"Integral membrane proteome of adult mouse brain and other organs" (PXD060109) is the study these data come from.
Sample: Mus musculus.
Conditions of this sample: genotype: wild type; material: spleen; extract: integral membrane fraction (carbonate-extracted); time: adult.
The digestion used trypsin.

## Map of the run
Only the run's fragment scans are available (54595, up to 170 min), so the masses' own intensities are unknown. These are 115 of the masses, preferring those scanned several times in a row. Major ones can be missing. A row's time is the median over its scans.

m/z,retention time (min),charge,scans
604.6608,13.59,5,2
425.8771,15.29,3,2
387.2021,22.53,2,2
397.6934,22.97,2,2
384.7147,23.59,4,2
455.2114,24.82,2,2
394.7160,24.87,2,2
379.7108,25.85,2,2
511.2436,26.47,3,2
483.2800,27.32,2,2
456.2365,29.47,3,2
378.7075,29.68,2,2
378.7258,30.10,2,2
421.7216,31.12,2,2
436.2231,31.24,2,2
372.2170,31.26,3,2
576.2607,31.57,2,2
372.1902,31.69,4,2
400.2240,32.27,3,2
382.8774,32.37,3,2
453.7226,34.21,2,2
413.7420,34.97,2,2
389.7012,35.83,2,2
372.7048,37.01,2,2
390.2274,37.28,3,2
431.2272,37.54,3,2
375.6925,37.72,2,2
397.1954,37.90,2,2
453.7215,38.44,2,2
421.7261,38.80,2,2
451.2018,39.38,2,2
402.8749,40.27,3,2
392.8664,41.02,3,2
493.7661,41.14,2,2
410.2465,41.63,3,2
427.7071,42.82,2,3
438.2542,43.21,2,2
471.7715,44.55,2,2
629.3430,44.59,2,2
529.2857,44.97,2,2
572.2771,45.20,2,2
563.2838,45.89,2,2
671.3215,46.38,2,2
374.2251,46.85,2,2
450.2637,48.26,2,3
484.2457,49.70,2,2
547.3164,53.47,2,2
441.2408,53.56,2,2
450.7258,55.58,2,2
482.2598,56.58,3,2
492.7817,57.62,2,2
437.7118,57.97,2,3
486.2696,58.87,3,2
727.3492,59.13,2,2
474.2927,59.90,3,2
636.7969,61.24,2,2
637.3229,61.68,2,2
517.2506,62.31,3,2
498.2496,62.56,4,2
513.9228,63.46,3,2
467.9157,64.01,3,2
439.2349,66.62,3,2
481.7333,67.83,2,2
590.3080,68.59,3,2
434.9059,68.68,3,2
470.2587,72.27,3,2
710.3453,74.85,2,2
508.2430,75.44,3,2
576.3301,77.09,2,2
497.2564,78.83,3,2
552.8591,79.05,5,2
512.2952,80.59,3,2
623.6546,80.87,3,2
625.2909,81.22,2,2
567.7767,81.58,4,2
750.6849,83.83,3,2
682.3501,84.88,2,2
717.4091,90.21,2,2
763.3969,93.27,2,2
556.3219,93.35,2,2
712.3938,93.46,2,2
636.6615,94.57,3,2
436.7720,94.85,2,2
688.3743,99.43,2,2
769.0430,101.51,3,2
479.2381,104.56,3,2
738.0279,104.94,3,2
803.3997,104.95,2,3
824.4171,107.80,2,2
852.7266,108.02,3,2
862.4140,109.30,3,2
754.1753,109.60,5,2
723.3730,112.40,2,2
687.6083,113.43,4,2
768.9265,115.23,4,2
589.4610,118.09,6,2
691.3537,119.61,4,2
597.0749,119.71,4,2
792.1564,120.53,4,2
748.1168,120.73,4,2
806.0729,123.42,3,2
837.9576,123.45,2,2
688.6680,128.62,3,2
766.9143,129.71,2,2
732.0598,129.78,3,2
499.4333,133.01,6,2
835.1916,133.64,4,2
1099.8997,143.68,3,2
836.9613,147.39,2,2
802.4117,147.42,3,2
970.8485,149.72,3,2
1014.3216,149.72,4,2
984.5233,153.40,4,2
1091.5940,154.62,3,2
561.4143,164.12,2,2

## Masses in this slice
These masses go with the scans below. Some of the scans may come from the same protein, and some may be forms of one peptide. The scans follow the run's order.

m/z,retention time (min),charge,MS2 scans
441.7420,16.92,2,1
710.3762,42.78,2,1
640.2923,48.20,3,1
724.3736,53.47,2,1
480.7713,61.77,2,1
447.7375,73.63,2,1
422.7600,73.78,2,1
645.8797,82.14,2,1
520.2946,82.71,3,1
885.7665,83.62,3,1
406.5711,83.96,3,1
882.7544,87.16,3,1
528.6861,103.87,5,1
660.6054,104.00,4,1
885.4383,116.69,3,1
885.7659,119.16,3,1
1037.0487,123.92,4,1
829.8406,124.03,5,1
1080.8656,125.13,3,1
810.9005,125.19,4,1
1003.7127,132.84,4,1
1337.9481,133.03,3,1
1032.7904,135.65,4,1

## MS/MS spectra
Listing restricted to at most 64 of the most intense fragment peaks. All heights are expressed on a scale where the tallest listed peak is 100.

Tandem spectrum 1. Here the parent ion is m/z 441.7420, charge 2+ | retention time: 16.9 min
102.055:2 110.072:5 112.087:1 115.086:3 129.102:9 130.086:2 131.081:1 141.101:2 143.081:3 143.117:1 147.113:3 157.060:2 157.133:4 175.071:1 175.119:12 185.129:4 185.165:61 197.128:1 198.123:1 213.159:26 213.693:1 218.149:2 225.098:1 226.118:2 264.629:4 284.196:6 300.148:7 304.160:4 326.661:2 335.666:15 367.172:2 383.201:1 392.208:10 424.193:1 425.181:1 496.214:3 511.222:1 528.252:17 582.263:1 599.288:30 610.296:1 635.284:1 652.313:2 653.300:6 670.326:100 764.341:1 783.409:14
Fragment matches: [(175.12, "y(1)"), (304.16, "y(2)"), (528.25, "y(4)"), (264.63, "y(4)^2+"), (599.29, "y(5)"), (300.15, "y(5)^2+"), (670.33, "y(6)"), (335.67, "y(6)^2+"), (783.41, "y(7)"), (392.21, "y(7)^2+"), (213.16, "b(2)"), (284.20, "b(3)"), (424.19, "y(3)-NH3"), (511.22, "y(4)-NH3"), (582.26, "y(5)-NH3"), (652.31, "y(6)-H2O"), (653.30, "y(6)-NH3"), (326.66, "y(6)-H2O^2+"), (383.20, "y(7)-H2O^2+"), (185.17, "a(2)"), (115.09, "internal AA-CO"), (143.08, "internal AA"), (157.13, "internal LA-CO"), (185.13, "internal LA"), (225.10, "internal SH"), (367.17, "internal AASH"), (102.06, "E immonium"), (110.07, "H immonium"), (112.09, "R-NH3 immonium")]
Interpretation: VLAASHER (confidence 99%)
Source protein: Sialoadhesin (Siglec1, Q62230)

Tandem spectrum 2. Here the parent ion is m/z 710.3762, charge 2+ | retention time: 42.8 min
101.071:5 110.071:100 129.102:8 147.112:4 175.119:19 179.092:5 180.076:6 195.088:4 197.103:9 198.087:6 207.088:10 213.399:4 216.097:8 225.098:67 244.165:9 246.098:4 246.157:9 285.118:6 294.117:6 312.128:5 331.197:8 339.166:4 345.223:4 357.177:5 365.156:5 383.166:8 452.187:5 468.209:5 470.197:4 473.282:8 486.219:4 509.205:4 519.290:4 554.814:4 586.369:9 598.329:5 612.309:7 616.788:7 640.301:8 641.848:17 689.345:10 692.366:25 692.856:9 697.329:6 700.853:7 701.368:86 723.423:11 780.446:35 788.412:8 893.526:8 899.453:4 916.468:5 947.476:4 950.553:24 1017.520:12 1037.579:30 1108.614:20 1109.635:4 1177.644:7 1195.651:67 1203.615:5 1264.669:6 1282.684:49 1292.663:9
Fragment matches: [(175.12, "y(1)"), (246.16, "y(2)"), (345.22, "y(3)"), (473.28, "y(4)"), (586.37, "y(5)"), (723.42, "y(6)"), (780.45, "y(7)"), (893.53, "y(8)"), (950.55, "y(9)"), (1037.58, "y(10)"), (519.29, "y(10)^2+"), (1108.61, "y(11)"), (554.81, "y(11)^2+"), (1195.65, "y(12)"), (598.33, "y(12)^2+"), (1282.68, "y(13)"), (641.85, "y(13)^2+"), (225.10, "b(2)"), (312.13, "b(3)"), (383.17, "b(4)"), (470.20, "b(5)"), (640.30, "b(7)"), (697.33, "b(8)"), (947.48, "b(10)"), (1177.64, "y(12)-H2O"), (1264.67, "y(13)-H2O"), (207.09, "b(2)-H2O"), (294.12, "b(3)-H2O"), (365.16, "b(4)-H2O"), (452.19, "b(5)-H2O"), (509.21, "b(6)-H2O"), (197.10, "a(2)"), (612.31, "a(7)"), (701.37, "precursor-H2O^2+"), (195.09, "internal GH"), (198.09, "internal ASG-H2O"), (216.10, "internal ASG"), (101.07, "Q immonium"), (110.07, "H immonium")]
Interpretation: HSSASGIGHIQVAR (confidence 99%)
Source protein: Sialoadhesin (Siglec1, Q62230)

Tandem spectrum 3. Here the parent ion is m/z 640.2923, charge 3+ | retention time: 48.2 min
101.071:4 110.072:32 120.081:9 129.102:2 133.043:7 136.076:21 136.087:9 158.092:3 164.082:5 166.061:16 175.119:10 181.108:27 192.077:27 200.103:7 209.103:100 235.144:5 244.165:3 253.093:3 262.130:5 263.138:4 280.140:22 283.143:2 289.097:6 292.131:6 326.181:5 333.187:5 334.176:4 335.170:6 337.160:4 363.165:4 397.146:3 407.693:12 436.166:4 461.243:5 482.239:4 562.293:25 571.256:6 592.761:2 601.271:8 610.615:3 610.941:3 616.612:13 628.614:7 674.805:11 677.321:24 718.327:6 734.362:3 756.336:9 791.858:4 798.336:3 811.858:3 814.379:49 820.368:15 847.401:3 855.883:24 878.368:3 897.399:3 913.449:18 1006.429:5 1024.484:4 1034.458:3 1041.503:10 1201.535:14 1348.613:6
Fragment matches: [(175.12, "y(1)"), (333.19, "y(3)"), (461.24, "y(4)"), (562.29, "y(5)"), (677.32, "y(6)"), (814.38, "y(7)"), (407.69, "y(7)^2+"), (913.45, "y(8)"), (1041.50, "y(9)"), (1201.54, "y(10)"), (601.27, "y(10)^2+"), (1348.61, "y(11)"), (674.81, "y(11)^2+"), (756.34, "y(12)^2+"), (791.86, "y(13)^2+"), (820.37, "y(14)^2+"), (855.88, "y(15)^2+"), (616.61, "y(16)^3+"), (209.10, "b(2)"), (280.14, "b(3)"), (337.16, "b(4)"), (571.26, "b(6)"), (718.33, "b(7)"), (878.37, "b(8)"), (1006.43, "b(9)"), (158.09, "y(1)-NH3"), (1024.48, "y(9)-NH3"), (592.76, "y(10)-NH3^2+"), (811.86, "y(14)-NH3^2+"), (262.13, "b(3)-H2O"), (181.11, "a(2)"), (200.10, "internal AGA"), (253.09, "internal HD"), (289.10, "internal C[Carbamidomethyl]Q"), (292.13, "internal GAY"), (363.17, "internal AGAY"), (436.17, "internal FC[Carbamidomethyl]Q"), (101.07, "Q immonium"), (110.07, "H immonium"), (120.08, "F immonium"), (133.04, "C(cam) immonium"), (136.08, "Y immonium")]
Interpretation: AHAGAYFC[Carbamidomethyl]QVHDTQGTR (confidence 99%)
Source protein: Sialoadhesin (Siglec1, Q62230)

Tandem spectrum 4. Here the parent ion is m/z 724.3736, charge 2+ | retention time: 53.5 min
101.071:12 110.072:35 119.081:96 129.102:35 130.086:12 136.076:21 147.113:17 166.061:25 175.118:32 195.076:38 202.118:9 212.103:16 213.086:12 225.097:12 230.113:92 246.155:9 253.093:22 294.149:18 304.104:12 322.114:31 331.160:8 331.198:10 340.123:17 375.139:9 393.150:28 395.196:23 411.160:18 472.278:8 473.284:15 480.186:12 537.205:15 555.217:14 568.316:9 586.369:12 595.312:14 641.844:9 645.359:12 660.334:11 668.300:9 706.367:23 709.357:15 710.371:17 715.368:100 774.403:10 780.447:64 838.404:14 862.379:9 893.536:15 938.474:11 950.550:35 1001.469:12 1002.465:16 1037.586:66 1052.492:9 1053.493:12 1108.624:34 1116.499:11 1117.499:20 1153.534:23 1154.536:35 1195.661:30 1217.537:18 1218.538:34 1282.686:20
Compared with scan 2, the neutral mass is about 27.99 Da heavier. The peaks in common include scan 2's y(7), y(8), y(9), y(10), y(11), y(12), y(13) and y(13)^2+. Moved by the same mass: scan 2's b(2) to 253.09, b(3) to 340.12, b(4) to 411.16, b(7) to 668.30.
Fragment matches: [(175.12, "y(1)"), (246.16, "y(2)"), (473.28, "y(4)"), (586.37, "y(5)"), (780.45, "y(7)"), (893.54, "y(8)"), (950.55, "y(9)"), (1037.59, "y(10)"), (1108.62, "y(11)"), (1195.66, "y(12)"), (1282.69, "y(13)"), (641.84, "y(13)^2+"), (166.06, "b(1)"), (253.09, "b(2)"), (340.12, "b(3)"), (411.16, "b(4)"), (555.22, "b(6)"), (668.30, "b(7)"), (862.38, "b(9)"), (322.11, "b(3)-H2O"), (393.15, "b(4)-H2O"), (480.19, "b(5)-H2O"), (537.21, "b(6)-H2O"), (225.10, "a(2)"), (715.37, "precursor-H2O^2+"), (101.07, "Q immonium"), (110.07, "H immonium")]
Interpretation: [Formyl]-HSSASGIGHIQVAR (confidence 90%)
Source protein: Sialoadhesin (Siglec1, Q62230)

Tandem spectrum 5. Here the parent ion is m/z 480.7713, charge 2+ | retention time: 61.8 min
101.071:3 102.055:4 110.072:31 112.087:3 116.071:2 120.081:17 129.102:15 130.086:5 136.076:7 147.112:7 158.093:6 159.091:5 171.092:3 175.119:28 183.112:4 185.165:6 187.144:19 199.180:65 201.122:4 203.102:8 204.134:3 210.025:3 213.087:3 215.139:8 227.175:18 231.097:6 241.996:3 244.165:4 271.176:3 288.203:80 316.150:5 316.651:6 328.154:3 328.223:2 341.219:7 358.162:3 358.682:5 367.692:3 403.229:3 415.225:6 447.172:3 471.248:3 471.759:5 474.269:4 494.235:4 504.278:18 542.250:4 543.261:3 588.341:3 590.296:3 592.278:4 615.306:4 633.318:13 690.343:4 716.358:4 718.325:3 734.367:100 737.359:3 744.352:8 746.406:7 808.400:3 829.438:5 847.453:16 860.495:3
Fragment matches: [(175.12, "y(1)"), (288.20, "y(2)"), (403.23, "y(3)"), (504.28, "y(4)"), (633.32, "y(5)"), (734.37, "y(6)"), (367.69, "y(6)^2+"), (847.45, "y(7)"), (227.18, "b(2)"), (328.22, "b(3)"), (158.09, "y(1)-NH3"), (271.18, "y(2)-NH3"), (615.31, "y(5)-H2O"), (716.36, "y(6)-H2O"), (358.68, "y(6)-H2O^2+"), (829.44, "y(7)-H2O"), (415.23, "y(7)-H2O^2+"), (199.18, "a(2)"), (187.14, "internal LT-CO"), (203.10, "internal TE-CO"), (213.09, "internal TE-H2O"), (215.14, "internal LT"), (231.10, "internal TE"), (447.17, "internal TETD"), (102.06, "E immonium"), (112.09, "R-NH3 immonium")]
Interpretation: LLTETDIR (confidence 99%)
Source protein: Sialoadhesin (Siglec1, Q62230)

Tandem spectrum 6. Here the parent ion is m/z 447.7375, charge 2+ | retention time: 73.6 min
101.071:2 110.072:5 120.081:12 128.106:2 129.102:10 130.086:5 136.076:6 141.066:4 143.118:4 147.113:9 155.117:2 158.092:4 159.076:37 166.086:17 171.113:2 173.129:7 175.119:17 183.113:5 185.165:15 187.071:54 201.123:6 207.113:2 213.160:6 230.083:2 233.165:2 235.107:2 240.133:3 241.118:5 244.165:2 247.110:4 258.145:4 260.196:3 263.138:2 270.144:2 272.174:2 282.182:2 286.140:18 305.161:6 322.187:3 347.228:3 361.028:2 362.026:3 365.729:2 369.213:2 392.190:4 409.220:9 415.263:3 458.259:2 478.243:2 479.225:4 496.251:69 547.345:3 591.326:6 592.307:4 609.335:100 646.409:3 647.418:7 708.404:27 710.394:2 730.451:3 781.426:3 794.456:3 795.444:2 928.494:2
Fragment matches: [(175.12, "y(1)"), (322.19, "y(2)"), (409.22, "y(3)"), (496.25, "y(4)"), (609.34, "y(5)"), (708.40, "y(6)"), (187.07, "b(2)"), (286.14, "b(3)"), (158.09, "y(1)-NH3"), (305.16, "y(2)-NH3"), (392.19, "y(3)-NH3"), (478.24, "y(4)-H2O"), (479.23, "y(4)-NH3"), (591.33, "y(5)-H2O"), (592.31, "y(5)-NH3"), (159.08, "a(2)"), (258.15, "a(3)"), (143.12, "internal AV-CO"), (171.11, "internal AV"), (173.13, "internal LS-CO"), (183.11, "internal LS-H2O"), (185.17, "internal VL-CO"), (201.12, "internal LS"), (207.11, "internal SF-CO"), (213.16, "internal VL"), (235.11, "internal SF"), (120.08, "F immonium")]
Interpretation: DAVLSSFR (confidence 99%)
Source protein: Sialoadhesin (Siglec1, Q62230)

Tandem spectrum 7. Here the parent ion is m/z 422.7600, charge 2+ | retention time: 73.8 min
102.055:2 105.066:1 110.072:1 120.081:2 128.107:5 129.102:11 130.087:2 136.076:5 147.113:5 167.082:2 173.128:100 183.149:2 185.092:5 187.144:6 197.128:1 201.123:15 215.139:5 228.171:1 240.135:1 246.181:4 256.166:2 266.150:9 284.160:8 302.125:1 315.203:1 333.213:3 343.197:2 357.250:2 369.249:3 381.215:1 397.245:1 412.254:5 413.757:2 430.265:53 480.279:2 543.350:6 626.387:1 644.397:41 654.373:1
Fragment matches: [(147.11, "y(1)"), (246.18, "y(2)"), (333.21, "y(3)"), (430.27, "y(4)"), (543.35, "y(5)"), (644.40, "y(6)"), (201.12, "b(2)"), (129.10, "y(1)-H2O"), (130.09, "y(1)-NH3"), (228.17, "y(2)-H2O"), (315.20, "y(3)-H2O"), (412.25, "y(4)-H2O"), (626.39, "y(6)-H2O"), (284.16, "b(3)-H2O"), (397.25, "b(4)-H2O"), (173.13, "a(2)"), (413.76, "precursor-H2O^2+"), (167.08, "internal PS-H2O"), (185.09, "internal PS"), (187.14, "internal IT-CO"), (197.13, "internal IT-H2O"), (215.14, "internal IT")]
Interpretation: SITLPSVK (confidence 99%)
Source protein: Sialoadhesin (Siglec1, Q62230)

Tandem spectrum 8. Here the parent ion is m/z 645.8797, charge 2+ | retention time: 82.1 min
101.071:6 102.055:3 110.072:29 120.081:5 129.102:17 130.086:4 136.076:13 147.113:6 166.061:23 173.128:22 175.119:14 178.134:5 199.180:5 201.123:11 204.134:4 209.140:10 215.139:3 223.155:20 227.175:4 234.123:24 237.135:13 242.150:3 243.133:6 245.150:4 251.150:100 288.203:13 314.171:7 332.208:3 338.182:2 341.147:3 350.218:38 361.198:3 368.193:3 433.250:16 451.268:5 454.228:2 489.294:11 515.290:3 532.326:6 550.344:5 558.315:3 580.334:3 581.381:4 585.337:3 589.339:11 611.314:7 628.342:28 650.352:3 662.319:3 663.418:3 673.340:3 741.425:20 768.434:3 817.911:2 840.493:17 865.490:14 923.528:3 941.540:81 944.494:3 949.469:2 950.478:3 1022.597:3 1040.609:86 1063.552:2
Fragment matches: [(175.12, "y(1)"), (288.20, "y(2)"), (628.34, "y(5)"), (741.43, "y(6)"), (840.49, "y(7)"), (941.54, "y(8)"), (1040.61, "y(9)"), (589.34, "y(10)^2+"), (251.15, "b(2)"), (350.22, "b(3)"), (451.27, "b(4)"), (663.42, "b(6)"), (611.31, "y(5)-NH3"), (923.53, "y(8)-H2O"), (1022.60, "y(9)-H2O"), (580.33, "y(10)-H2O^2+"), (532.33, "b(5)-H2O"), (223.16, "a(2)"), (173.13, "internal VT-CO"), (201.12, "internal VT"), (209.14, "internal HV-CO"), (215.14, "internal EL-CO"), (237.14, "internal HV"), (243.13, "internal EL"), (338.18, "internal HVT"), (341.15, "internal PNE"), (454.23, "internal LPNE"), (102.06, "E immonium"), (110.07, "H immonium")]
Interpretation: LHVTVLPNELR (confidence 99%)
Source protein: Sialoadhesin (Siglec1, Q62230)

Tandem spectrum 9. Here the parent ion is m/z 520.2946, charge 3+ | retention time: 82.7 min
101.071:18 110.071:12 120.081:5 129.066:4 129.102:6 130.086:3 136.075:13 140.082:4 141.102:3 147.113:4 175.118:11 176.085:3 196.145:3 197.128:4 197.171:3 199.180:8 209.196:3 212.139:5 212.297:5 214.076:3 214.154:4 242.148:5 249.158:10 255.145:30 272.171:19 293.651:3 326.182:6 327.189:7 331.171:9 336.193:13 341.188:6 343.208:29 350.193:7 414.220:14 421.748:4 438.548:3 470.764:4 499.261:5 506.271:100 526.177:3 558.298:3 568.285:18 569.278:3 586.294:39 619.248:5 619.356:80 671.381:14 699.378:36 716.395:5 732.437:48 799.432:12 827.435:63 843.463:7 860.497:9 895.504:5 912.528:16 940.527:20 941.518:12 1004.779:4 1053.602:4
Fragment matches: [(175.12, "y(1)"), (272.17, "y(2)"), (343.21, "y(3)"), (506.27, "y(4)"), (619.36, "y(5)"), (732.44, "y(6)"), (860.50, "y(7)"), (331.17, "b(3)"), (499.26, "b(5)"), (586.29, "b(6)"), (293.65, "b(6)^2+"), (699.38, "b(7)"), (350.19, "b(7)^2+"), (827.44, "b(8)"), (414.22, "b(8)^2+"), (940.53, "b(9)"), (470.76, "b(9)^2+"), (1053.60, "b(10)"), (255.15, "y(2)-NH3"), (326.18, "y(3)-NH3"), (843.46, "y(7)-NH3"), (568.29, "b(6)-H2O"), (341.19, "b(7)-H2O^2+"), (558.30, "a(6)"), (671.38, "a(7)"), (912.53, "a(9)"), (214.15, "internal LQ-CO"), (242.15, "internal LQ"), (101.07, "Q immonium"), (136.08, "Y immonium")]
Interpretation: SSRPASLQILYAPR (confidence 99%)
Source protein: Sialoadhesin (Siglec1, Q62230)

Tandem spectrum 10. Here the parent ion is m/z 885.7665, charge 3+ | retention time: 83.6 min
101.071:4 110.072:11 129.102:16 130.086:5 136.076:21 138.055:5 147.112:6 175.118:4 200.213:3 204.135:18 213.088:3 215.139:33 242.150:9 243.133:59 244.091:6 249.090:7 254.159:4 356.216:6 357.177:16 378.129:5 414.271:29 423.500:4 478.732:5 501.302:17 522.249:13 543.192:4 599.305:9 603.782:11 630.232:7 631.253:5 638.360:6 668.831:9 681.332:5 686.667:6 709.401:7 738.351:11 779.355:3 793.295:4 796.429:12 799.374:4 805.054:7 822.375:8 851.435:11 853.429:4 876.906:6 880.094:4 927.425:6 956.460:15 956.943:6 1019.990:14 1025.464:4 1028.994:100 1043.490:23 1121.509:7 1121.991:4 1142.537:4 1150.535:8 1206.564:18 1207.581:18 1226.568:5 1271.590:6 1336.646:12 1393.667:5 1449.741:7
Fragment matches: [(147.11, "y(1)"), (204.14, "y(2)"), (414.27, "y(4)"), (501.30, "y(5)"), (638.36, "y(6)"), (709.40, "y(7)"), (796.43, "y(8)"), (956.46, "y(9)"), (478.73, "y(9)^2+"), (1043.49, "y(10)"), (522.25, "y(10)^2+"), (1206.56, "y(11)"), (603.78, "y(11)^2+"), (1028.99, "y(19)^2+"), (1150.54, "y(21)^2+"), (805.05, "y(22)^3+"), (1271.59, "y(23)^2+"), (243.13, "b(2)"), (356.22, "b(3)"), (599.31, "b(5)"), (1336.65, "b(12)"), (668.83, "b(12)^2+"), (1449.74, "b(13)"), (1121.51, "b(20)^2+"), (1226.57, "b(22)^2+"), (129.10, "y(1)-H2O"), (130.09, "y(1)-NH3"), (242.15, "y(5)-H2O^2+"), (1019.99, "y(19)-H2O^2+"), (215.14, "a(2)"), (880.09, "precursor-NH3^3+"), (213.09, "internal DP"), (244.09, "internal QD"), (254.16, "internal PR"), (357.18, "internal LQD"), (681.33, "internal PRPSNE"), (101.07, "Q immonium"), (110.07, "H immonium"), (136.08, "Y immonium")]
Interpretation: LELQDPRPSNEGLYSC[Carbamidomethyl]SAHSPLGK (confidence 99%)
Source protein: Sialoadhesin (Siglec1, Q62230)

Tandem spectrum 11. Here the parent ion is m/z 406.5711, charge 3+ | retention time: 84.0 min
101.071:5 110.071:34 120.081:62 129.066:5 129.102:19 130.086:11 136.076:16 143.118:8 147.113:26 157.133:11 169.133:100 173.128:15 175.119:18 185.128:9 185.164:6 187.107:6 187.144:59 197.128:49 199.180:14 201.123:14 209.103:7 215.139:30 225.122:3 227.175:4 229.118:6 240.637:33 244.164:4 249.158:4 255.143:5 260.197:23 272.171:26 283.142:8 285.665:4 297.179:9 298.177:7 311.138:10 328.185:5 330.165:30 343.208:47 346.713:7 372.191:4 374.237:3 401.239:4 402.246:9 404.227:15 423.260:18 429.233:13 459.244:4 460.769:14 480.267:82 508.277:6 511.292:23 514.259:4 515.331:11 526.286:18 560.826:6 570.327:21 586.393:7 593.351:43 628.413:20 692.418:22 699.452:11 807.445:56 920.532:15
Fragment matches: [(175.12, "y(1)"), (272.17, "y(2)"), (343.21, "y(3)"), (480.27, "y(4)"), (240.64, "y(4)^2+"), (593.35, "y(5)"), (297.18, "y(5)^2+"), (692.42, "y(6)"), (346.71, "y(6)^2+"), (807.45, "y(7)"), (404.23, "y(7)^2+"), (920.53, "y(8)"), (460.77, "y(8)^2+"), (511.29, "y(9)^2+"), (560.83, "y(10)^2+"), (197.13, "b(2)"), (298.18, "b(3)"), (526.29, "b(5)"), (255.14, "y(2)-NH3"), (508.28, "b(5)-H2O"), (169.13, "a(2)"), (173.13, "internal VT-CO"), (187.14, "internal TL-CO"), (201.12, "internal VT"), (209.10, "internal HA"), (215.14, "internal TL"), (229.12, "internal LD"), (328.19, "internal LDV"), (330.17, "internal TLD"), (429.23, "internal VTLD"), (110.07, "H immonium")]
Interpretation: PVTLDVLHAPR (confidence 99%)
Source protein: Sialoadhesin (Siglec1, Q62230)

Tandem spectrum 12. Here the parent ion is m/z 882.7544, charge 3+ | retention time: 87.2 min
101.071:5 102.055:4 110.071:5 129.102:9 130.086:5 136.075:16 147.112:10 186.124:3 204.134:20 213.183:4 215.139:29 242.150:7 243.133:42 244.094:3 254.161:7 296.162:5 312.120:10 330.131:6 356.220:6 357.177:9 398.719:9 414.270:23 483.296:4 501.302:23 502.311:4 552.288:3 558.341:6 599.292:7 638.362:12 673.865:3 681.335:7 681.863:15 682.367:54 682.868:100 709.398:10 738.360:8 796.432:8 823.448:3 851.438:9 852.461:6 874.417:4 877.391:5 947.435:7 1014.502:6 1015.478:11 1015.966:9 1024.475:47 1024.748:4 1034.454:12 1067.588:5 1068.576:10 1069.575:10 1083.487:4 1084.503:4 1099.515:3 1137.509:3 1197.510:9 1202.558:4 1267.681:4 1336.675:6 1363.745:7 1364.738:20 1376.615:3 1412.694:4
Against scan 10, this peptide measures about 9.04 Da lighter. Shared peaks include that scan's b(3), y(1), y(2), y(4), y(5), y(6), y(7) and y(8). Moved by the same mass, divided by the ion's charge: that scan's y(9) to 947.44, y(10) to 1034.45, y(11) to 1197.51, y(19)^2+ to 1024.48.
Fragment matches: [(147.11, "y(1)"), (204.13, "y(2)"), (414.27, "y(4)"), (501.30, "y(5)"), (638.36, "y(6)"), (709.40, "y(7)"), (796.43, "y(8)"), (398.72, "y(8)^2+"), (947.44, "y(9)"), (1034.45, "y(10)"), (1197.51, "y(11)"), (1024.48, "y(19)^2+"), (1202.56, "y(22)^2+"), (243.13, "b(2)"), (356.22, "b(3)"), (852.46, "b(7)"), (129.10, "y(1)-H2O"), (130.09, "y(1)-NH3"), (186.12, "y(2)-H2O"), (483.30, "y(5)-H2O"), (242.15, "y(5)-H2O^2+"), (1015.48, "y(19)-H2O^2+"), (1015.97, "y(19)-NH3^2+"), (1137.51, "y(21)-NH3^2+"), (215.14, "a(2)"), (244.09, "internal QD"), (254.16, "internal PR"), (357.18, "internal LQD"), (552.29, "internal PRPSN"), (681.34, "internal PRPSNE"), (101.07, "Q immonium"), (102.06, "E immonium"), (110.07, "H immonium"), (136.08, "Y immonium")]
Interpretation: LELQDPRPSNEGLYSC[Trioxidation]SAHSPLGK (confidence 90%)
Source protein: Sialoadhesin (Siglec1, Q62230)

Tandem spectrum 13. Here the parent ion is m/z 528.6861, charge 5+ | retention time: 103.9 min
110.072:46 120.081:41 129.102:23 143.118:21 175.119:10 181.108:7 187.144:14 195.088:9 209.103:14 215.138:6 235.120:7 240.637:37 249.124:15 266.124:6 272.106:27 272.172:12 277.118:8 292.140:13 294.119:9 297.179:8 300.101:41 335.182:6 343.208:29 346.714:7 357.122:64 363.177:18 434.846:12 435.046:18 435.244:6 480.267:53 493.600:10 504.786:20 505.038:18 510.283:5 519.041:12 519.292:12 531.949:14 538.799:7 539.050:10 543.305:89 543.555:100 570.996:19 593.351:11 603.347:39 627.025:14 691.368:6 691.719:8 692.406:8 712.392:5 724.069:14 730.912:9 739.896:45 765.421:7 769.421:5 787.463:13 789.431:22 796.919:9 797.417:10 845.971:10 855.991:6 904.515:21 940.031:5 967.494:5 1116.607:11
Against scan 11, the neutral mass is about 1421.70 Da heavier. Recurring here: that scan's y(1), y(2), y(3), y(4), y(4)^2+, y(5), y(5)^2+ and y(6)^2+.
Fragment matches: [(175.12, "y(1)"), (272.17, "y(2)"), (343.21, "y(3)"), (480.27, "y(4)"), (240.64, "y(4)^2+"), (593.35, "y(5)"), (297.18, "y(5)^2+"), (346.71, "y(6)^2+"), (730.91, "y(13)^2+"), (787.46, "y(14)^2+"), (855.99, "y(15)^2+"), (571.00, "y(15)^3+"), (904.52, "y(16)^2+"), (603.35, "y(16)^3+"), (940.03, "y(17)^2+"), (627.03, "y(17)^3+"), (691.72, "y(19)^3+"), (724.07, "y(20)^3+"), (300.10, "b(3)"), (357.12, "b(4)"), (789.43, "y(7)-H2O"), (272.11, "a(3)"), (181.11, "internal HA-CO"), (187.14, "internal TL-CO"), (195.09, "internal GH"), (209.10, "internal HA"), (215.14, "internal TL"), (235.12, "internal PH"), (266.12, "internal GHA"), (292.14, "internal PGH"), (363.18, "internal PGHA"), (110.07, "H immonium")]
Interpretation: C[Pyro-carbamidomethyl]GVGLPGHAPHLSRPVTLDVLHAPR (confidence 70%)
Source protein: Sialoadhesin (Siglec1, Q62230), if the peptide is right

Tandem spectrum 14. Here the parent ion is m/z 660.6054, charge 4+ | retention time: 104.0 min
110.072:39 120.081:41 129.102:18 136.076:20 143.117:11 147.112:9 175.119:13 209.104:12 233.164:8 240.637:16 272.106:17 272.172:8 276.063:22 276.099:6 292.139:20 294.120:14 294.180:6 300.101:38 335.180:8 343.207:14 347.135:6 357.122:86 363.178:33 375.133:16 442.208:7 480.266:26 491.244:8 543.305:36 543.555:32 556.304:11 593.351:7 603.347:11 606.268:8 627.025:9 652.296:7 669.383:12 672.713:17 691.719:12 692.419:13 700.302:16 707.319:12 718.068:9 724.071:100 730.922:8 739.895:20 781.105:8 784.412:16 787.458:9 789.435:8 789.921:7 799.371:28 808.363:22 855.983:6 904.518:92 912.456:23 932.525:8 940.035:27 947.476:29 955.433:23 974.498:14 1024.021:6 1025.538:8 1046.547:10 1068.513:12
Against scan 11, the neutral mass is about 1421.70 Da heavier. The peaks in common include scan 11's y(1), y(2), y(3), y(4), y(4)^2+, y(5) and y(6).
Fragment matches: [(175.12, "y(1)"), (272.17, "y(2)"), (343.21, "y(3)"), (480.27, "y(4)"), (240.64, "y(4)^2+"), (593.35, "y(5)"), (692.42, "y(6)"), (730.92, "y(13)^2+"), (787.46, "y(14)^2+"), (855.98, "y(15)^2+"), (904.52, "y(16)^2+"), (603.35, "y(16)^3+"), (940.04, "y(17)^2+"), (627.03, "y(17)^3+"), (672.71, "y(18)^3+"), (691.72, "y(19)^3+"), (724.07, "y(20)^3+"), (300.10, "b(3)"), (357.12, "b(4)"), (974.50, "b(19)^2+"), (1024.02, "b(20)^2+"), (789.44, "y(7)-H2O"), (606.27, "b(7)-H2O"), (272.11, "a(3)"), (209.10, "internal HA"), (292.14, "internal PGH"), (363.18, "internal PGHA"), (110.07, "H immonium")]
Interpretation: C[Pyro-carbamidomethyl]GVGLPGHAPHLSRPVTLDVLHAPR (confidence 70%)
Source protein: Sialoadhesin (Siglec1, Q62230), if the peptide is right

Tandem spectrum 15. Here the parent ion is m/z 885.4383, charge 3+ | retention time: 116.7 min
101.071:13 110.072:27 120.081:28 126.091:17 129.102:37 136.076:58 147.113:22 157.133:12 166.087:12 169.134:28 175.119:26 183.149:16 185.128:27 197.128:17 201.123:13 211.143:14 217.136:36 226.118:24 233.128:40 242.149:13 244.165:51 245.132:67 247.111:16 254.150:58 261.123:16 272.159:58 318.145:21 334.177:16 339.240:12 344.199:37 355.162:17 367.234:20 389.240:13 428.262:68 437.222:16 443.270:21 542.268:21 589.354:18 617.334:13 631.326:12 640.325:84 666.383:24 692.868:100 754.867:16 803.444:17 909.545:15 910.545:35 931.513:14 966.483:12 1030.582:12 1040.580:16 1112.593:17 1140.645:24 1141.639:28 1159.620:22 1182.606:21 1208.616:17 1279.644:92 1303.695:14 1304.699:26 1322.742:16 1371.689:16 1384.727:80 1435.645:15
Fragment matches: [(147.11, "y(1)"), (542.27, "y(5)"), (1182.61, "y(11)"), (1279.64, "y(12)"), (640.33, "y(12)^2+"), (245.13, "b(2)"), (344.20, "b(3)"), (443.27, "b(4)"), (129.10, "y(1)-H2O"), (631.33, "y(12)-H2O^2+"), (217.14, "a(2)"), (101.07, "Q immonium"), (110.07, "H immonium")]
Interpretation: LMVVIQC[Carbamidomethyl]TVDSEPPAEMVLSHNGK (confidence 90%)
Source protein: Sialoadhesin (Siglec1, Q62230)

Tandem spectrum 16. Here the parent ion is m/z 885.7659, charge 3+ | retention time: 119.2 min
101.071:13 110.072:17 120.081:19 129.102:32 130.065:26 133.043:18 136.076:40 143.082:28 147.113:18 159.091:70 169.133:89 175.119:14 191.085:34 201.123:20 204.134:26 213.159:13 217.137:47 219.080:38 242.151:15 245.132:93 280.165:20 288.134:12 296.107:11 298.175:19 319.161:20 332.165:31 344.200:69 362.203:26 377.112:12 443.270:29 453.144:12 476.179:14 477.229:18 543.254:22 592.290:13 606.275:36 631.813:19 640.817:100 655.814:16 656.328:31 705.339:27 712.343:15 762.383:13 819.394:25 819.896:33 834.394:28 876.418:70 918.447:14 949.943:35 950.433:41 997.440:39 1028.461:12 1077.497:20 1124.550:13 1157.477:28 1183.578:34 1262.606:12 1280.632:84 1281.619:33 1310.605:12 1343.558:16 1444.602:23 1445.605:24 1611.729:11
Compared with scan 15, this peptide measures about 0.98 Da heavier. The peaks in common include scan 15's b(2), b(3), b(4) and y(1). Shifted by that mass, divided by the ion's charge: scan 15's y(5) to 543.25, y(11) to 1183.58, y(12) to 1280.63, y(12)^2+ to 640.82.
Fragment matches: [(147.11, "y(1)"), (204.13, "y(2)"), (319.16, "y(3)"), (543.25, "y(5)"), (1183.58, "y(11)"), (592.29, "y(11)^2+"), (1280.63, "y(12)"), (640.82, "y(12)^2+"), (705.34, "y(13)^2+"), (1611.73, "y(15)"), (245.13, "b(2)"), (344.20, "b(3)"), (443.27, "b(4)"), (129.10, "y(1)-H2O"), (1262.61, "y(12)-H2O"), (631.81, "y(12)-H2O^2+"), (217.14, "a(2)"), (476.18, "internal C[Carbamidomethyl]TVD"), (101.07, "Q immonium"), (110.07, "H immonium"), (133.04, "C(cam) immonium")]
Interpretation: LMVVIQC[Carbamidomethyl]TVDSEPPAEMVLSHN[Deamidated]GK (confidence 99%)
Source protein: Sialoadhesin (Siglec1, Q62230)

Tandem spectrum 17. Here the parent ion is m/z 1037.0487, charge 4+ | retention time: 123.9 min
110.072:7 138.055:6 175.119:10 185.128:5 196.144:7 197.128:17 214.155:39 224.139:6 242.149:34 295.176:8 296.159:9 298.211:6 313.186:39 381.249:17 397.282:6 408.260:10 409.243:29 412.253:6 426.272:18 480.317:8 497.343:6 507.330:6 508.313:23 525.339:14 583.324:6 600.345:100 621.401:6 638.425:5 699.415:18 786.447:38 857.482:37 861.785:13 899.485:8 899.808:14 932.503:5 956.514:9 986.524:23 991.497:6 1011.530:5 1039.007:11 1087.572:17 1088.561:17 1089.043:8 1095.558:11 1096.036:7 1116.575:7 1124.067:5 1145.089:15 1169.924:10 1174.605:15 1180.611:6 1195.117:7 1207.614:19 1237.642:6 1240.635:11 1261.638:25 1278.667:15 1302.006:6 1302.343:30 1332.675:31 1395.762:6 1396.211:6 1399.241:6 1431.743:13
Fragment matches: [(175.12, "y(1)"), (600.35, "y(5)"), (699.42, "y(6)"), (786.45, "y(7)"), (857.48, "y(8)"), (986.52, "y(9)"), (1087.57, "y(10)"), (1174.61, "y(11)"), (1261.64, "y(12)"), (1332.68, "y(13)"), (1431.74, "y(14)"), (991.50, "y(19)^2+"), (1011.53, "y(29)^3+"), (1116.58, "y(32)^3+"), (1169.92, "y(33)^3+"), (1207.61, "y(34)^3+"), (1240.64, "y(35)^3+"), (1302.01, "y(37)^3+"), (242.15, "b(2)"), (313.19, "b(3)"), (426.27, "b(4)"), (525.34, "b(5)"), (638.43, "b(6)"), (583.32, "y(5)-NH3"), (224.14, "b(2)-H2O"), (295.18, "b(3)-H2O"), (296.16, "b(3)-NH3"), (408.26, "b(4)-H2O"), (409.24, "b(4)-NH3"), (507.33, "b(5)-H2O"), (508.31, "b(5)-NH3"), (621.40, "b(6)-NH3"), (214.16, "a(2)"), (497.34, "a(5)"), (185.13, "internal LA"), (197.13, "internal VP"), (298.21, "internal LAL"), (397.28, "internal LALV"), (412.25, "internal QLVA"), (110.07, "H immonium")]
Interpretation: QLALVLC[Carbamidomethyl]TVDSRPPAQLTLSHGDQLVASSTEASVPNTLR (confidence 99%)
Source protein: Sialoadhesin (Siglec1, Q62230)

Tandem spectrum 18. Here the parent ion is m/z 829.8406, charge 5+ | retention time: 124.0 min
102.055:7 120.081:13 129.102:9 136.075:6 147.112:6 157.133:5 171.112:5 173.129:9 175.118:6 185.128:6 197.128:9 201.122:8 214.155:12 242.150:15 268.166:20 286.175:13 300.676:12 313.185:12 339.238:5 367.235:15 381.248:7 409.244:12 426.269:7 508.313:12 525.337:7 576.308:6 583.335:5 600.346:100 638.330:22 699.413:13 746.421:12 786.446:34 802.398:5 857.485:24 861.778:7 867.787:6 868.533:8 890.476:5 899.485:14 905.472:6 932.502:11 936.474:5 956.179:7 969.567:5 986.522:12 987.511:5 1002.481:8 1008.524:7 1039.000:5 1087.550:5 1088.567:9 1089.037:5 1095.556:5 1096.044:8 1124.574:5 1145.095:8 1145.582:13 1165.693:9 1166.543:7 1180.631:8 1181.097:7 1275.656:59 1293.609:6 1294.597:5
The same neutral mass as scan 17, in a different charge state and at about the same time. Shared peaks include that scan's b(4), b(5), y(1), y(5), y(6), y(7), y(8) and y(9).
Fragment matches: [(175.12, "y(1)"), (600.35, "y(5)"), (300.68, "y(5)^2+"), (699.41, "y(6)"), (786.45, "y(7)"), (857.49, "y(8)"), (986.52, "y(9)"), (242.15, "b(2)"), (313.19, "b(3)"), (426.27, "b(4)"), (525.34, "b(5)"), (899.49, "b(8)"), (867.79, "b(24)^3+"), (905.47, "b(25)^3+"), (409.24, "b(4)-NH3"), (508.31, "b(5)-NH3"), (214.16, "a(2)"), (157.13, "internal LA-CO"), (171.11, "internal VA"), (173.13, "internal TV-CO"), (185.13, "internal LA"), (197.13, "internal VP"), (201.12, "internal TV"), (102.06, "E immonium")]
Interpretation: QLALVLC[Carbamidomethyl]TVDSRPPAQLTLSHGDQLVASSTEASVPNTLR (confidence 90%)
Source protein: Sialoadhesin (Siglec1, Q62230)

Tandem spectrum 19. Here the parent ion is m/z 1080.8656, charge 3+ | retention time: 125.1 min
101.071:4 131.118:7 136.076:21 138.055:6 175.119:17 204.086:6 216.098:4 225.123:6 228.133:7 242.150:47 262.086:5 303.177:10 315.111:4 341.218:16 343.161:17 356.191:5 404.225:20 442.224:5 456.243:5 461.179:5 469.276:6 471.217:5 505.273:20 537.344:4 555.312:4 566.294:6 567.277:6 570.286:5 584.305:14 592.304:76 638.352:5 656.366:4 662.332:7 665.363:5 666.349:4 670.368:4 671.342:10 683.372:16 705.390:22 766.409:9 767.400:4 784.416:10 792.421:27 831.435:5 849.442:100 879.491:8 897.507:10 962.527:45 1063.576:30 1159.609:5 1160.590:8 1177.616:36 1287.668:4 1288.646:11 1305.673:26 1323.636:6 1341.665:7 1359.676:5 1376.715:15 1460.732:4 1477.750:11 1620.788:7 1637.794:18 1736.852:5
Fragment matches: [(175.12, "y(1)"), (303.18, "y(2)"), (404.23, "y(3)"), (505.27, "y(4)"), (592.30, "y(5)"), (705.39, "y(6)"), (792.42, "y(7)"), (849.44, "y(8)"), (962.53, "y(9)"), (1063.58, "y(10)"), (1177.62, "y(11)"), (1305.67, "y(12)"), (1376.72, "y(13)"), (1477.75, "y(14)"), (1637.79, "y(15)"), (1736.85, "y(16)"), (242.15, "b(2)"), (341.22, "b(3)"), (469.28, "b(4)"), (584.31, "b(5)"), (683.37, "b(6)"), (784.42, "b(7)"), (897.51, "b(8)"), (1341.67, "b(13)"), (831.44, "y(8)-H2O"), (1159.61, "y(11)-H2O"), (1160.59, "y(11)-NH3"), (1287.67, "y(12)-H2O"), (1288.65, "y(12)-NH3"), (1359.68, "y(13)-NH3"), (1460.73, "y(14)-NH3"), (225.12, "b(2)-NH3"), (566.29, "b(5)-H2O"), (567.28, "b(5)-NH3"), (665.36, "b(6)-H2O"), (666.35, "b(6)-NH3"), (766.41, "b(7)-H2O"), (767.40, "b(7)-NH3"), (879.49, "b(8)-H2O"), (1620.79, "precursor^2+"), (216.10, "internal NT"), (228.13, "internal QV"), (262.09, "internal C[Carbamidomethyl]T"), (343.16, "internal VQD"), (356.19, "internal QVQ"), (461.18, "internal C[Carbamidomethyl]TAQ"), (471.22, "internal QVQD"), (101.07, "Q immonium"), (136.08, "Y immonium")]
Interpretation: LQVQDVTLGDGNTYVC[Carbamidomethyl]TAQNTLGSISTTQR (confidence 99%)
Source protein: Sialoadhesin (Siglec1, Q62230)

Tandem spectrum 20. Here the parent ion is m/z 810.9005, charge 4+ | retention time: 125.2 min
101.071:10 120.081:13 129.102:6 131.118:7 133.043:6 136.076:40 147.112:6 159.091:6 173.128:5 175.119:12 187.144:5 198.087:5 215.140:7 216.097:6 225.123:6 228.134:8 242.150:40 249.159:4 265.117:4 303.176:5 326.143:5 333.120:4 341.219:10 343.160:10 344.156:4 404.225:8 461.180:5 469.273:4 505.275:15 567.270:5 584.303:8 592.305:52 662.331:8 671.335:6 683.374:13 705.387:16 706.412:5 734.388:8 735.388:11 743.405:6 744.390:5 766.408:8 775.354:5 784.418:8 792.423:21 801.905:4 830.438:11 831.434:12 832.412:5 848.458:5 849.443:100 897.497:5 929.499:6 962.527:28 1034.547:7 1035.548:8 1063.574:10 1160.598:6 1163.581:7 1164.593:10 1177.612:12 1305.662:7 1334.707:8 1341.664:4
Same neutral mass as scan 19, in a different charge state and at about the same time. Recurring here: scan 19's y(5), y(6), y(7), y(8), y(9), y(10), y(11) and y(12).
Fragment matches: [(175.12, "y(1)"), (303.18, "y(2)"), (404.23, "y(3)"), (505.28, "y(4)"), (592.31, "y(5)"), (705.39, "y(6)"), (792.42, "y(7)"), (849.44, "y(8)"), (962.53, "y(9)"), (1063.57, "y(10)"), (1177.61, "y(11)"), (1305.66, "y(12)"), (242.15, "b(2)"), (341.22, "b(3)"), (469.27, "b(4)"), (584.30, "b(5)"), (683.37, "b(6)"), (784.42, "b(7)"), (897.50, "b(8)"), (1341.66, "b(13)"), (831.43, "y(8)-H2O"), (832.41, "y(8)-NH3"), (1160.60, "y(11)-NH3"), (225.12, "b(2)-NH3"), (567.27, "b(5)-NH3"), (766.41, "b(7)-H2O"), (187.14, "internal TL-CO"), (198.09, "internal NT-H2O"), (215.14, "internal TL"), (216.10, "internal NT"), (228.13, "internal QV"), (265.12, "internal TY"), (326.14, "internal QNT-H2O"), (333.12, "internal C[Carbamidomethyl]TA"), (343.16, "internal VQD"), (344.16, "internal QNT"), (461.18, "internal C[Carbamidomethyl]TAQ"), (101.07, "Q immonium"), (133.04, "C(cam) immonium"), (136.08, "Y immonium")]
Interpretation: LQVQDVTLGDGNTYVC[Carbamidomethyl]TAQNTLGSISTTQR (confidence 99%)
Source protein: Sialoadhesin (Siglec1, Q62230)

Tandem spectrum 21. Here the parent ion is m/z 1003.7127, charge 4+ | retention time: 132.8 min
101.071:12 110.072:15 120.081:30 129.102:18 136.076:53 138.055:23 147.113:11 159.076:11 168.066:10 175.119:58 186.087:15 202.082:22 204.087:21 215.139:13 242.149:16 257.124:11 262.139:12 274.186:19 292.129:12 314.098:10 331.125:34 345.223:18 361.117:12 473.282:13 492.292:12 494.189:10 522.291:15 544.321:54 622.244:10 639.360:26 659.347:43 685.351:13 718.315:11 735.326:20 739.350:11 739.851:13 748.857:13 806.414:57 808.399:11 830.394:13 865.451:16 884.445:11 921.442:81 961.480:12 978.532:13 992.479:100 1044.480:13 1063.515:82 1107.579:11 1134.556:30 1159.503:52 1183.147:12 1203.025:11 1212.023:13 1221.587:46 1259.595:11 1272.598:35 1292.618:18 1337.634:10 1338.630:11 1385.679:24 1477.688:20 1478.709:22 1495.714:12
Fragment matches: [(175.12, "y(1)"), (274.19, "y(2)"), (345.22, "y(3)"), (473.28, "y(4)"), (544.32, "y(5)"), (659.35, "y(6)"), (806.41, "y(7)"), (921.44, "y(8)"), (992.48, "y(9)"), (1063.52, "y(10)"), (1134.56, "y(11)"), (1221.59, "y(12)"), (1292.62, "y(13)"), (1477.69, "y(15)"), (739.35, "y(15)^2+"), (242.15, "b(2)"), (492.29, "b(4)"), (639.36, "b(5)"), (865.45, "b(7)"), (978.53, "b(8)"), (1107.58, "b(9)"), (1337.63, "b(11)"), (1495.71, "b(13)"), (739.85, "b(13)-NH3^2+"), (1203.03, "b(21)-NH3^2+"), (159.08, "internal GT"), (186.09, "internal GQ"), (202.08, "internal SN"), (215.14, "internal TL"), (257.12, "internal GQA"), (361.12, "internal C[Carbamidomethyl]EA"), (101.07, "Q immonium"), (110.07, "H immonium"), (120.08, "F immonium"), (136.08, "Y immonium"), (1338.63, "b(11) isotope")]
Interpretation: LQIHFPELEDDGTYTC[Carbamidomethyl]EASNTLGQASAAADFDAQAVR (confidence 99%)
Source protein: Sialoadhesin (Siglec1, Q62230)

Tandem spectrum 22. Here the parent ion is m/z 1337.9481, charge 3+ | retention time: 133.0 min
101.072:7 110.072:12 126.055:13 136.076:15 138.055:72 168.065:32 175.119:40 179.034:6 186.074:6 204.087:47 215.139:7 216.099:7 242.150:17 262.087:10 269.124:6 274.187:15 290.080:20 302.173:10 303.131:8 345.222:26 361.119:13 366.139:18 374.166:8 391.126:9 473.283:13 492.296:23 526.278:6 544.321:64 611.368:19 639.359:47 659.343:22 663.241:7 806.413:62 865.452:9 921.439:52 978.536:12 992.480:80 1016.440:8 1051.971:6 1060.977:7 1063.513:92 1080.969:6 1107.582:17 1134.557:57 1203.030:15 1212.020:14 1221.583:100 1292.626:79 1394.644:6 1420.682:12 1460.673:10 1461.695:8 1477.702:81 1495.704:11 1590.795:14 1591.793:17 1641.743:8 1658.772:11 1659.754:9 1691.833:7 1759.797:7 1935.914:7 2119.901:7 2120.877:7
Same neutral mass as scan 21, in a different charge state and at about the same time. Recurring here: scan 21's y(7), y(8), y(9), y(10), y(11), y(12), y(13) and y(15).
Fragment matches: [(175.12, "y(1)"), (274.19, "y(2)"), (345.22, "y(3)"), (473.28, "y(4)"), (544.32, "y(5)"), (659.34, "y(6)"), (806.41, "y(7)"), (921.44, "y(8)"), (992.48, "y(9)"), (1063.51, "y(10)"), (1134.56, "y(11)"), (1221.58, "y(12)"), (1292.63, "y(13)"), (1420.68, "y(14)"), (1477.70, "y(15)"), (1590.80, "y(16)"), (1691.83, "y(17)"), (242.15, "b(2)"), (492.30, "b(4)"), (639.36, "b(5)"), (865.45, "b(7)"), (978.54, "b(8)"), (1107.58, "b(9)"), (1394.64, "b(12)"), (1495.70, "b(13)"), (1658.77, "b(14)"), (1759.80, "b(15)"), (2119.90, "b(18)"), (1460.67, "y(15)-NH3"), (1641.74, "b(14)-NH3"), (1016.44, "b(17)-NH3^2+"), (1203.03, "b(21)-NH3^2+"), (611.37, "a(5)"), (215.14, "internal TL"), (216.10, "internal NT"), (262.09, "internal TC[Carbamidomethyl]"), (290.08, "internal C[Carbamidomethyl]E"), (303.13, "internal SNT"), (361.12, "internal C[Carbamidomethyl]EA"), (374.17, "internal ASNT"), (391.13, "internal TC[Carbamidomethyl]E"), (526.28, "internal QIHF"), (101.07, "Q immonium"), (110.07, "H immonium"), (136.08, "Y immonium"), (1591.79, "y(16) isotope")]
Interpretation: LQIHFPELEDDGTYTC[Carbamidomethyl]EASNTLGQASAAADFDAQAVR (confidence 99%)
Source protein: Sialoadhesin (Siglec1, Q62230)

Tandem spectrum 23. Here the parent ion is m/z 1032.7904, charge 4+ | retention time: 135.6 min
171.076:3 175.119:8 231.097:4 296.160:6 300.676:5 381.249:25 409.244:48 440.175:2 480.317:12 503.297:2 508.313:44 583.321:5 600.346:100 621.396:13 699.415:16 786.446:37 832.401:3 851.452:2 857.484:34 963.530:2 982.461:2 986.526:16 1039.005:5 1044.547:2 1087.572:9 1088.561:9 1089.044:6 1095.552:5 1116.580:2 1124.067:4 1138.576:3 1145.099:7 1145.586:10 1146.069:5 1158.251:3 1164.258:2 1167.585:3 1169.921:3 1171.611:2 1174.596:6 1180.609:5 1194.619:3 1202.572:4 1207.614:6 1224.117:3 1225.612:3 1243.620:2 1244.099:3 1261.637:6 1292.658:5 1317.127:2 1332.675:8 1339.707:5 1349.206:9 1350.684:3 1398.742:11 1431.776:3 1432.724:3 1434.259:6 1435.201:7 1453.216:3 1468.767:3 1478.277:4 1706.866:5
Against scan 17, this peptide measures about 17.03 Da lighter. The peaks in common include scan 17's y(9), y(10), y(11), y(12), y(13), y(32)^3+, y(33)^3+ and y(34)^3+. Shifted by that mass: scan 17's b(3) to 296.16, b(4) to 409.24, b(5) to 508.31, b(6) to 621.40.
Fragment matches: [(175.12, "y(1)"), (503.30, "y(4)"), (600.35, "y(5)"), (300.68, "y(5)^2+"), (699.42, "y(6)"), (786.45, "y(7)"), (857.48, "y(8)"), (986.53, "y(9)"), (1087.57, "y(10)"), (1174.60, "y(11)"), (1261.64, "y(12)"), (1332.68, "y(13)"), (1116.58, "y(32)^3+"), (1169.92, "y(33)^3+"), (1207.61, "y(34)^3+"), (296.16, "b(3)"), (409.24, "b(4)"), (508.31, "b(5)"), (621.40, "b(6)"), (1339.71, "b(12)"), (1292.66, "b(24)^2+"), (1349.21, "b(25)^2+"), (1398.74, "b(26)^2+"), (1434.26, "b(27)^2+"), (583.32, "y(5)-NH3"), (1243.62, "y(12)-H2O"), (963.53, "b(9)-H2O"), (1468.77, "b(28)-H2O^2+"), (1706.87, "b(33)-NH3^2+"), (381.25, "a(4)"), (480.32, "a(5)"), (231.10, "internal TE")]
Interpretation: [Gln->pyro-Glu]-QLALVLC[Carbamidomethyl]TVDSRPPAQLTLSHGDQLVASSTEASVPNTLR (confidence 99%)
Source protein: Sialoadhesin (Siglec1, Q62230)

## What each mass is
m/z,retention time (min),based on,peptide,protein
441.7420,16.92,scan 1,VLAASHER,Siglec1
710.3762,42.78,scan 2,HSSASGIGHIQVAR,Siglec1
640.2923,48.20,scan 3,AHAGAYFC[Carbamidomethyl]QVHDTQGTR,Siglec1
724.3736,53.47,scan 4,[Formyl]-HSSASGIGHIQVAR,Siglec1
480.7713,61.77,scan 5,LLTETDIR,Siglec1
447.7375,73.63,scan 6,DAVLSSFR,Siglec1
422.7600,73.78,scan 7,SITLPSVK,Siglec1
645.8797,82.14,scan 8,LHVTVLPNELR,Siglec1
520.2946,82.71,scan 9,SSRPASLQILYAPR,Siglec1
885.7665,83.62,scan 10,LELQDPRPSNEGLYSC[Carbamidomethyl]SAHSPLGK,Siglec1
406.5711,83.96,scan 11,PVTLDVLHAPR,Siglec1
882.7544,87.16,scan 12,LELQDPRPSNEGLYSC[Trioxidation]SAHSPLGK,Siglec1
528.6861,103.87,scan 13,C[Pyro-carbamidomethyl]GVGLPGHAPHLSRPVTLDVLHAPR (uncertain),"Siglec1, if the peptide is right"
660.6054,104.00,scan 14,C[Pyro-carbamidomethyl]GVGLPGHAPHLSRPVTLDVLHAPR (uncertain),"Siglec1, if the peptide is right"
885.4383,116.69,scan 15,LMVVIQC[Carbamidomethyl]TVDSEPPAEMVLSHNGK,Siglec1
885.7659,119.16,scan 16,LMVVIQC[Carbamidomethyl]TVDSEPPAEMVLSHN[Deamidated]GK,Siglec1
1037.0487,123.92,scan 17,QLALVLC[Carbamidomethyl]TVDSRPPAQLTLSHGDQLVASSTEASVPNTLR,Siglec1
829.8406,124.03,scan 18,QLALVLC[Carbamidomethyl]TVDSRPPAQLTLSHGDQLVASSTEASVPNTLR,Siglec1
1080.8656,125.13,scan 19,LQVQDVTLGDGNTYVC[Carbamidomethyl]TAQNTLGSISTTQR,Siglec1
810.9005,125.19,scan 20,LQVQDVTLGDGNTYVC[Carbamidomethyl]TAQNTLGSISTTQR,Siglec1
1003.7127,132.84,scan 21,LQIHFPELEDDGTYTC[Carbamidomethyl]EASNTLGQASAAADFDAQAVR,Siglec1
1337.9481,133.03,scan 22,LQIHFPELEDDGTYTC[Carbamidomethyl]EASNTLGQASAAADFDAQAVR,Siglec1
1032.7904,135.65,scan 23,[Gln->pyro-Glu]-QLALVLC[Carbamidomethyl]TVDSRPPAQLTLSHGDQLVASSTEASVPNTLR,Siglec1

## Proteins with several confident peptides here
- Scans 1, 2, 3, 4, 5, 6, 7, 8, 9, 10, 11, 12, 15, 16, 17, 18, 19, 20, 21, 22 and 23: 14 peptides of Sialoadhesin (Siglec1, Q62230). These scans cover residues 1037-1084, 1129-1136, 1159-1169, 1183-1245, 1313-1351, 1357-1402 and 1407-1444 of its 1695 residues. Scans 13 and 14 may belong here too.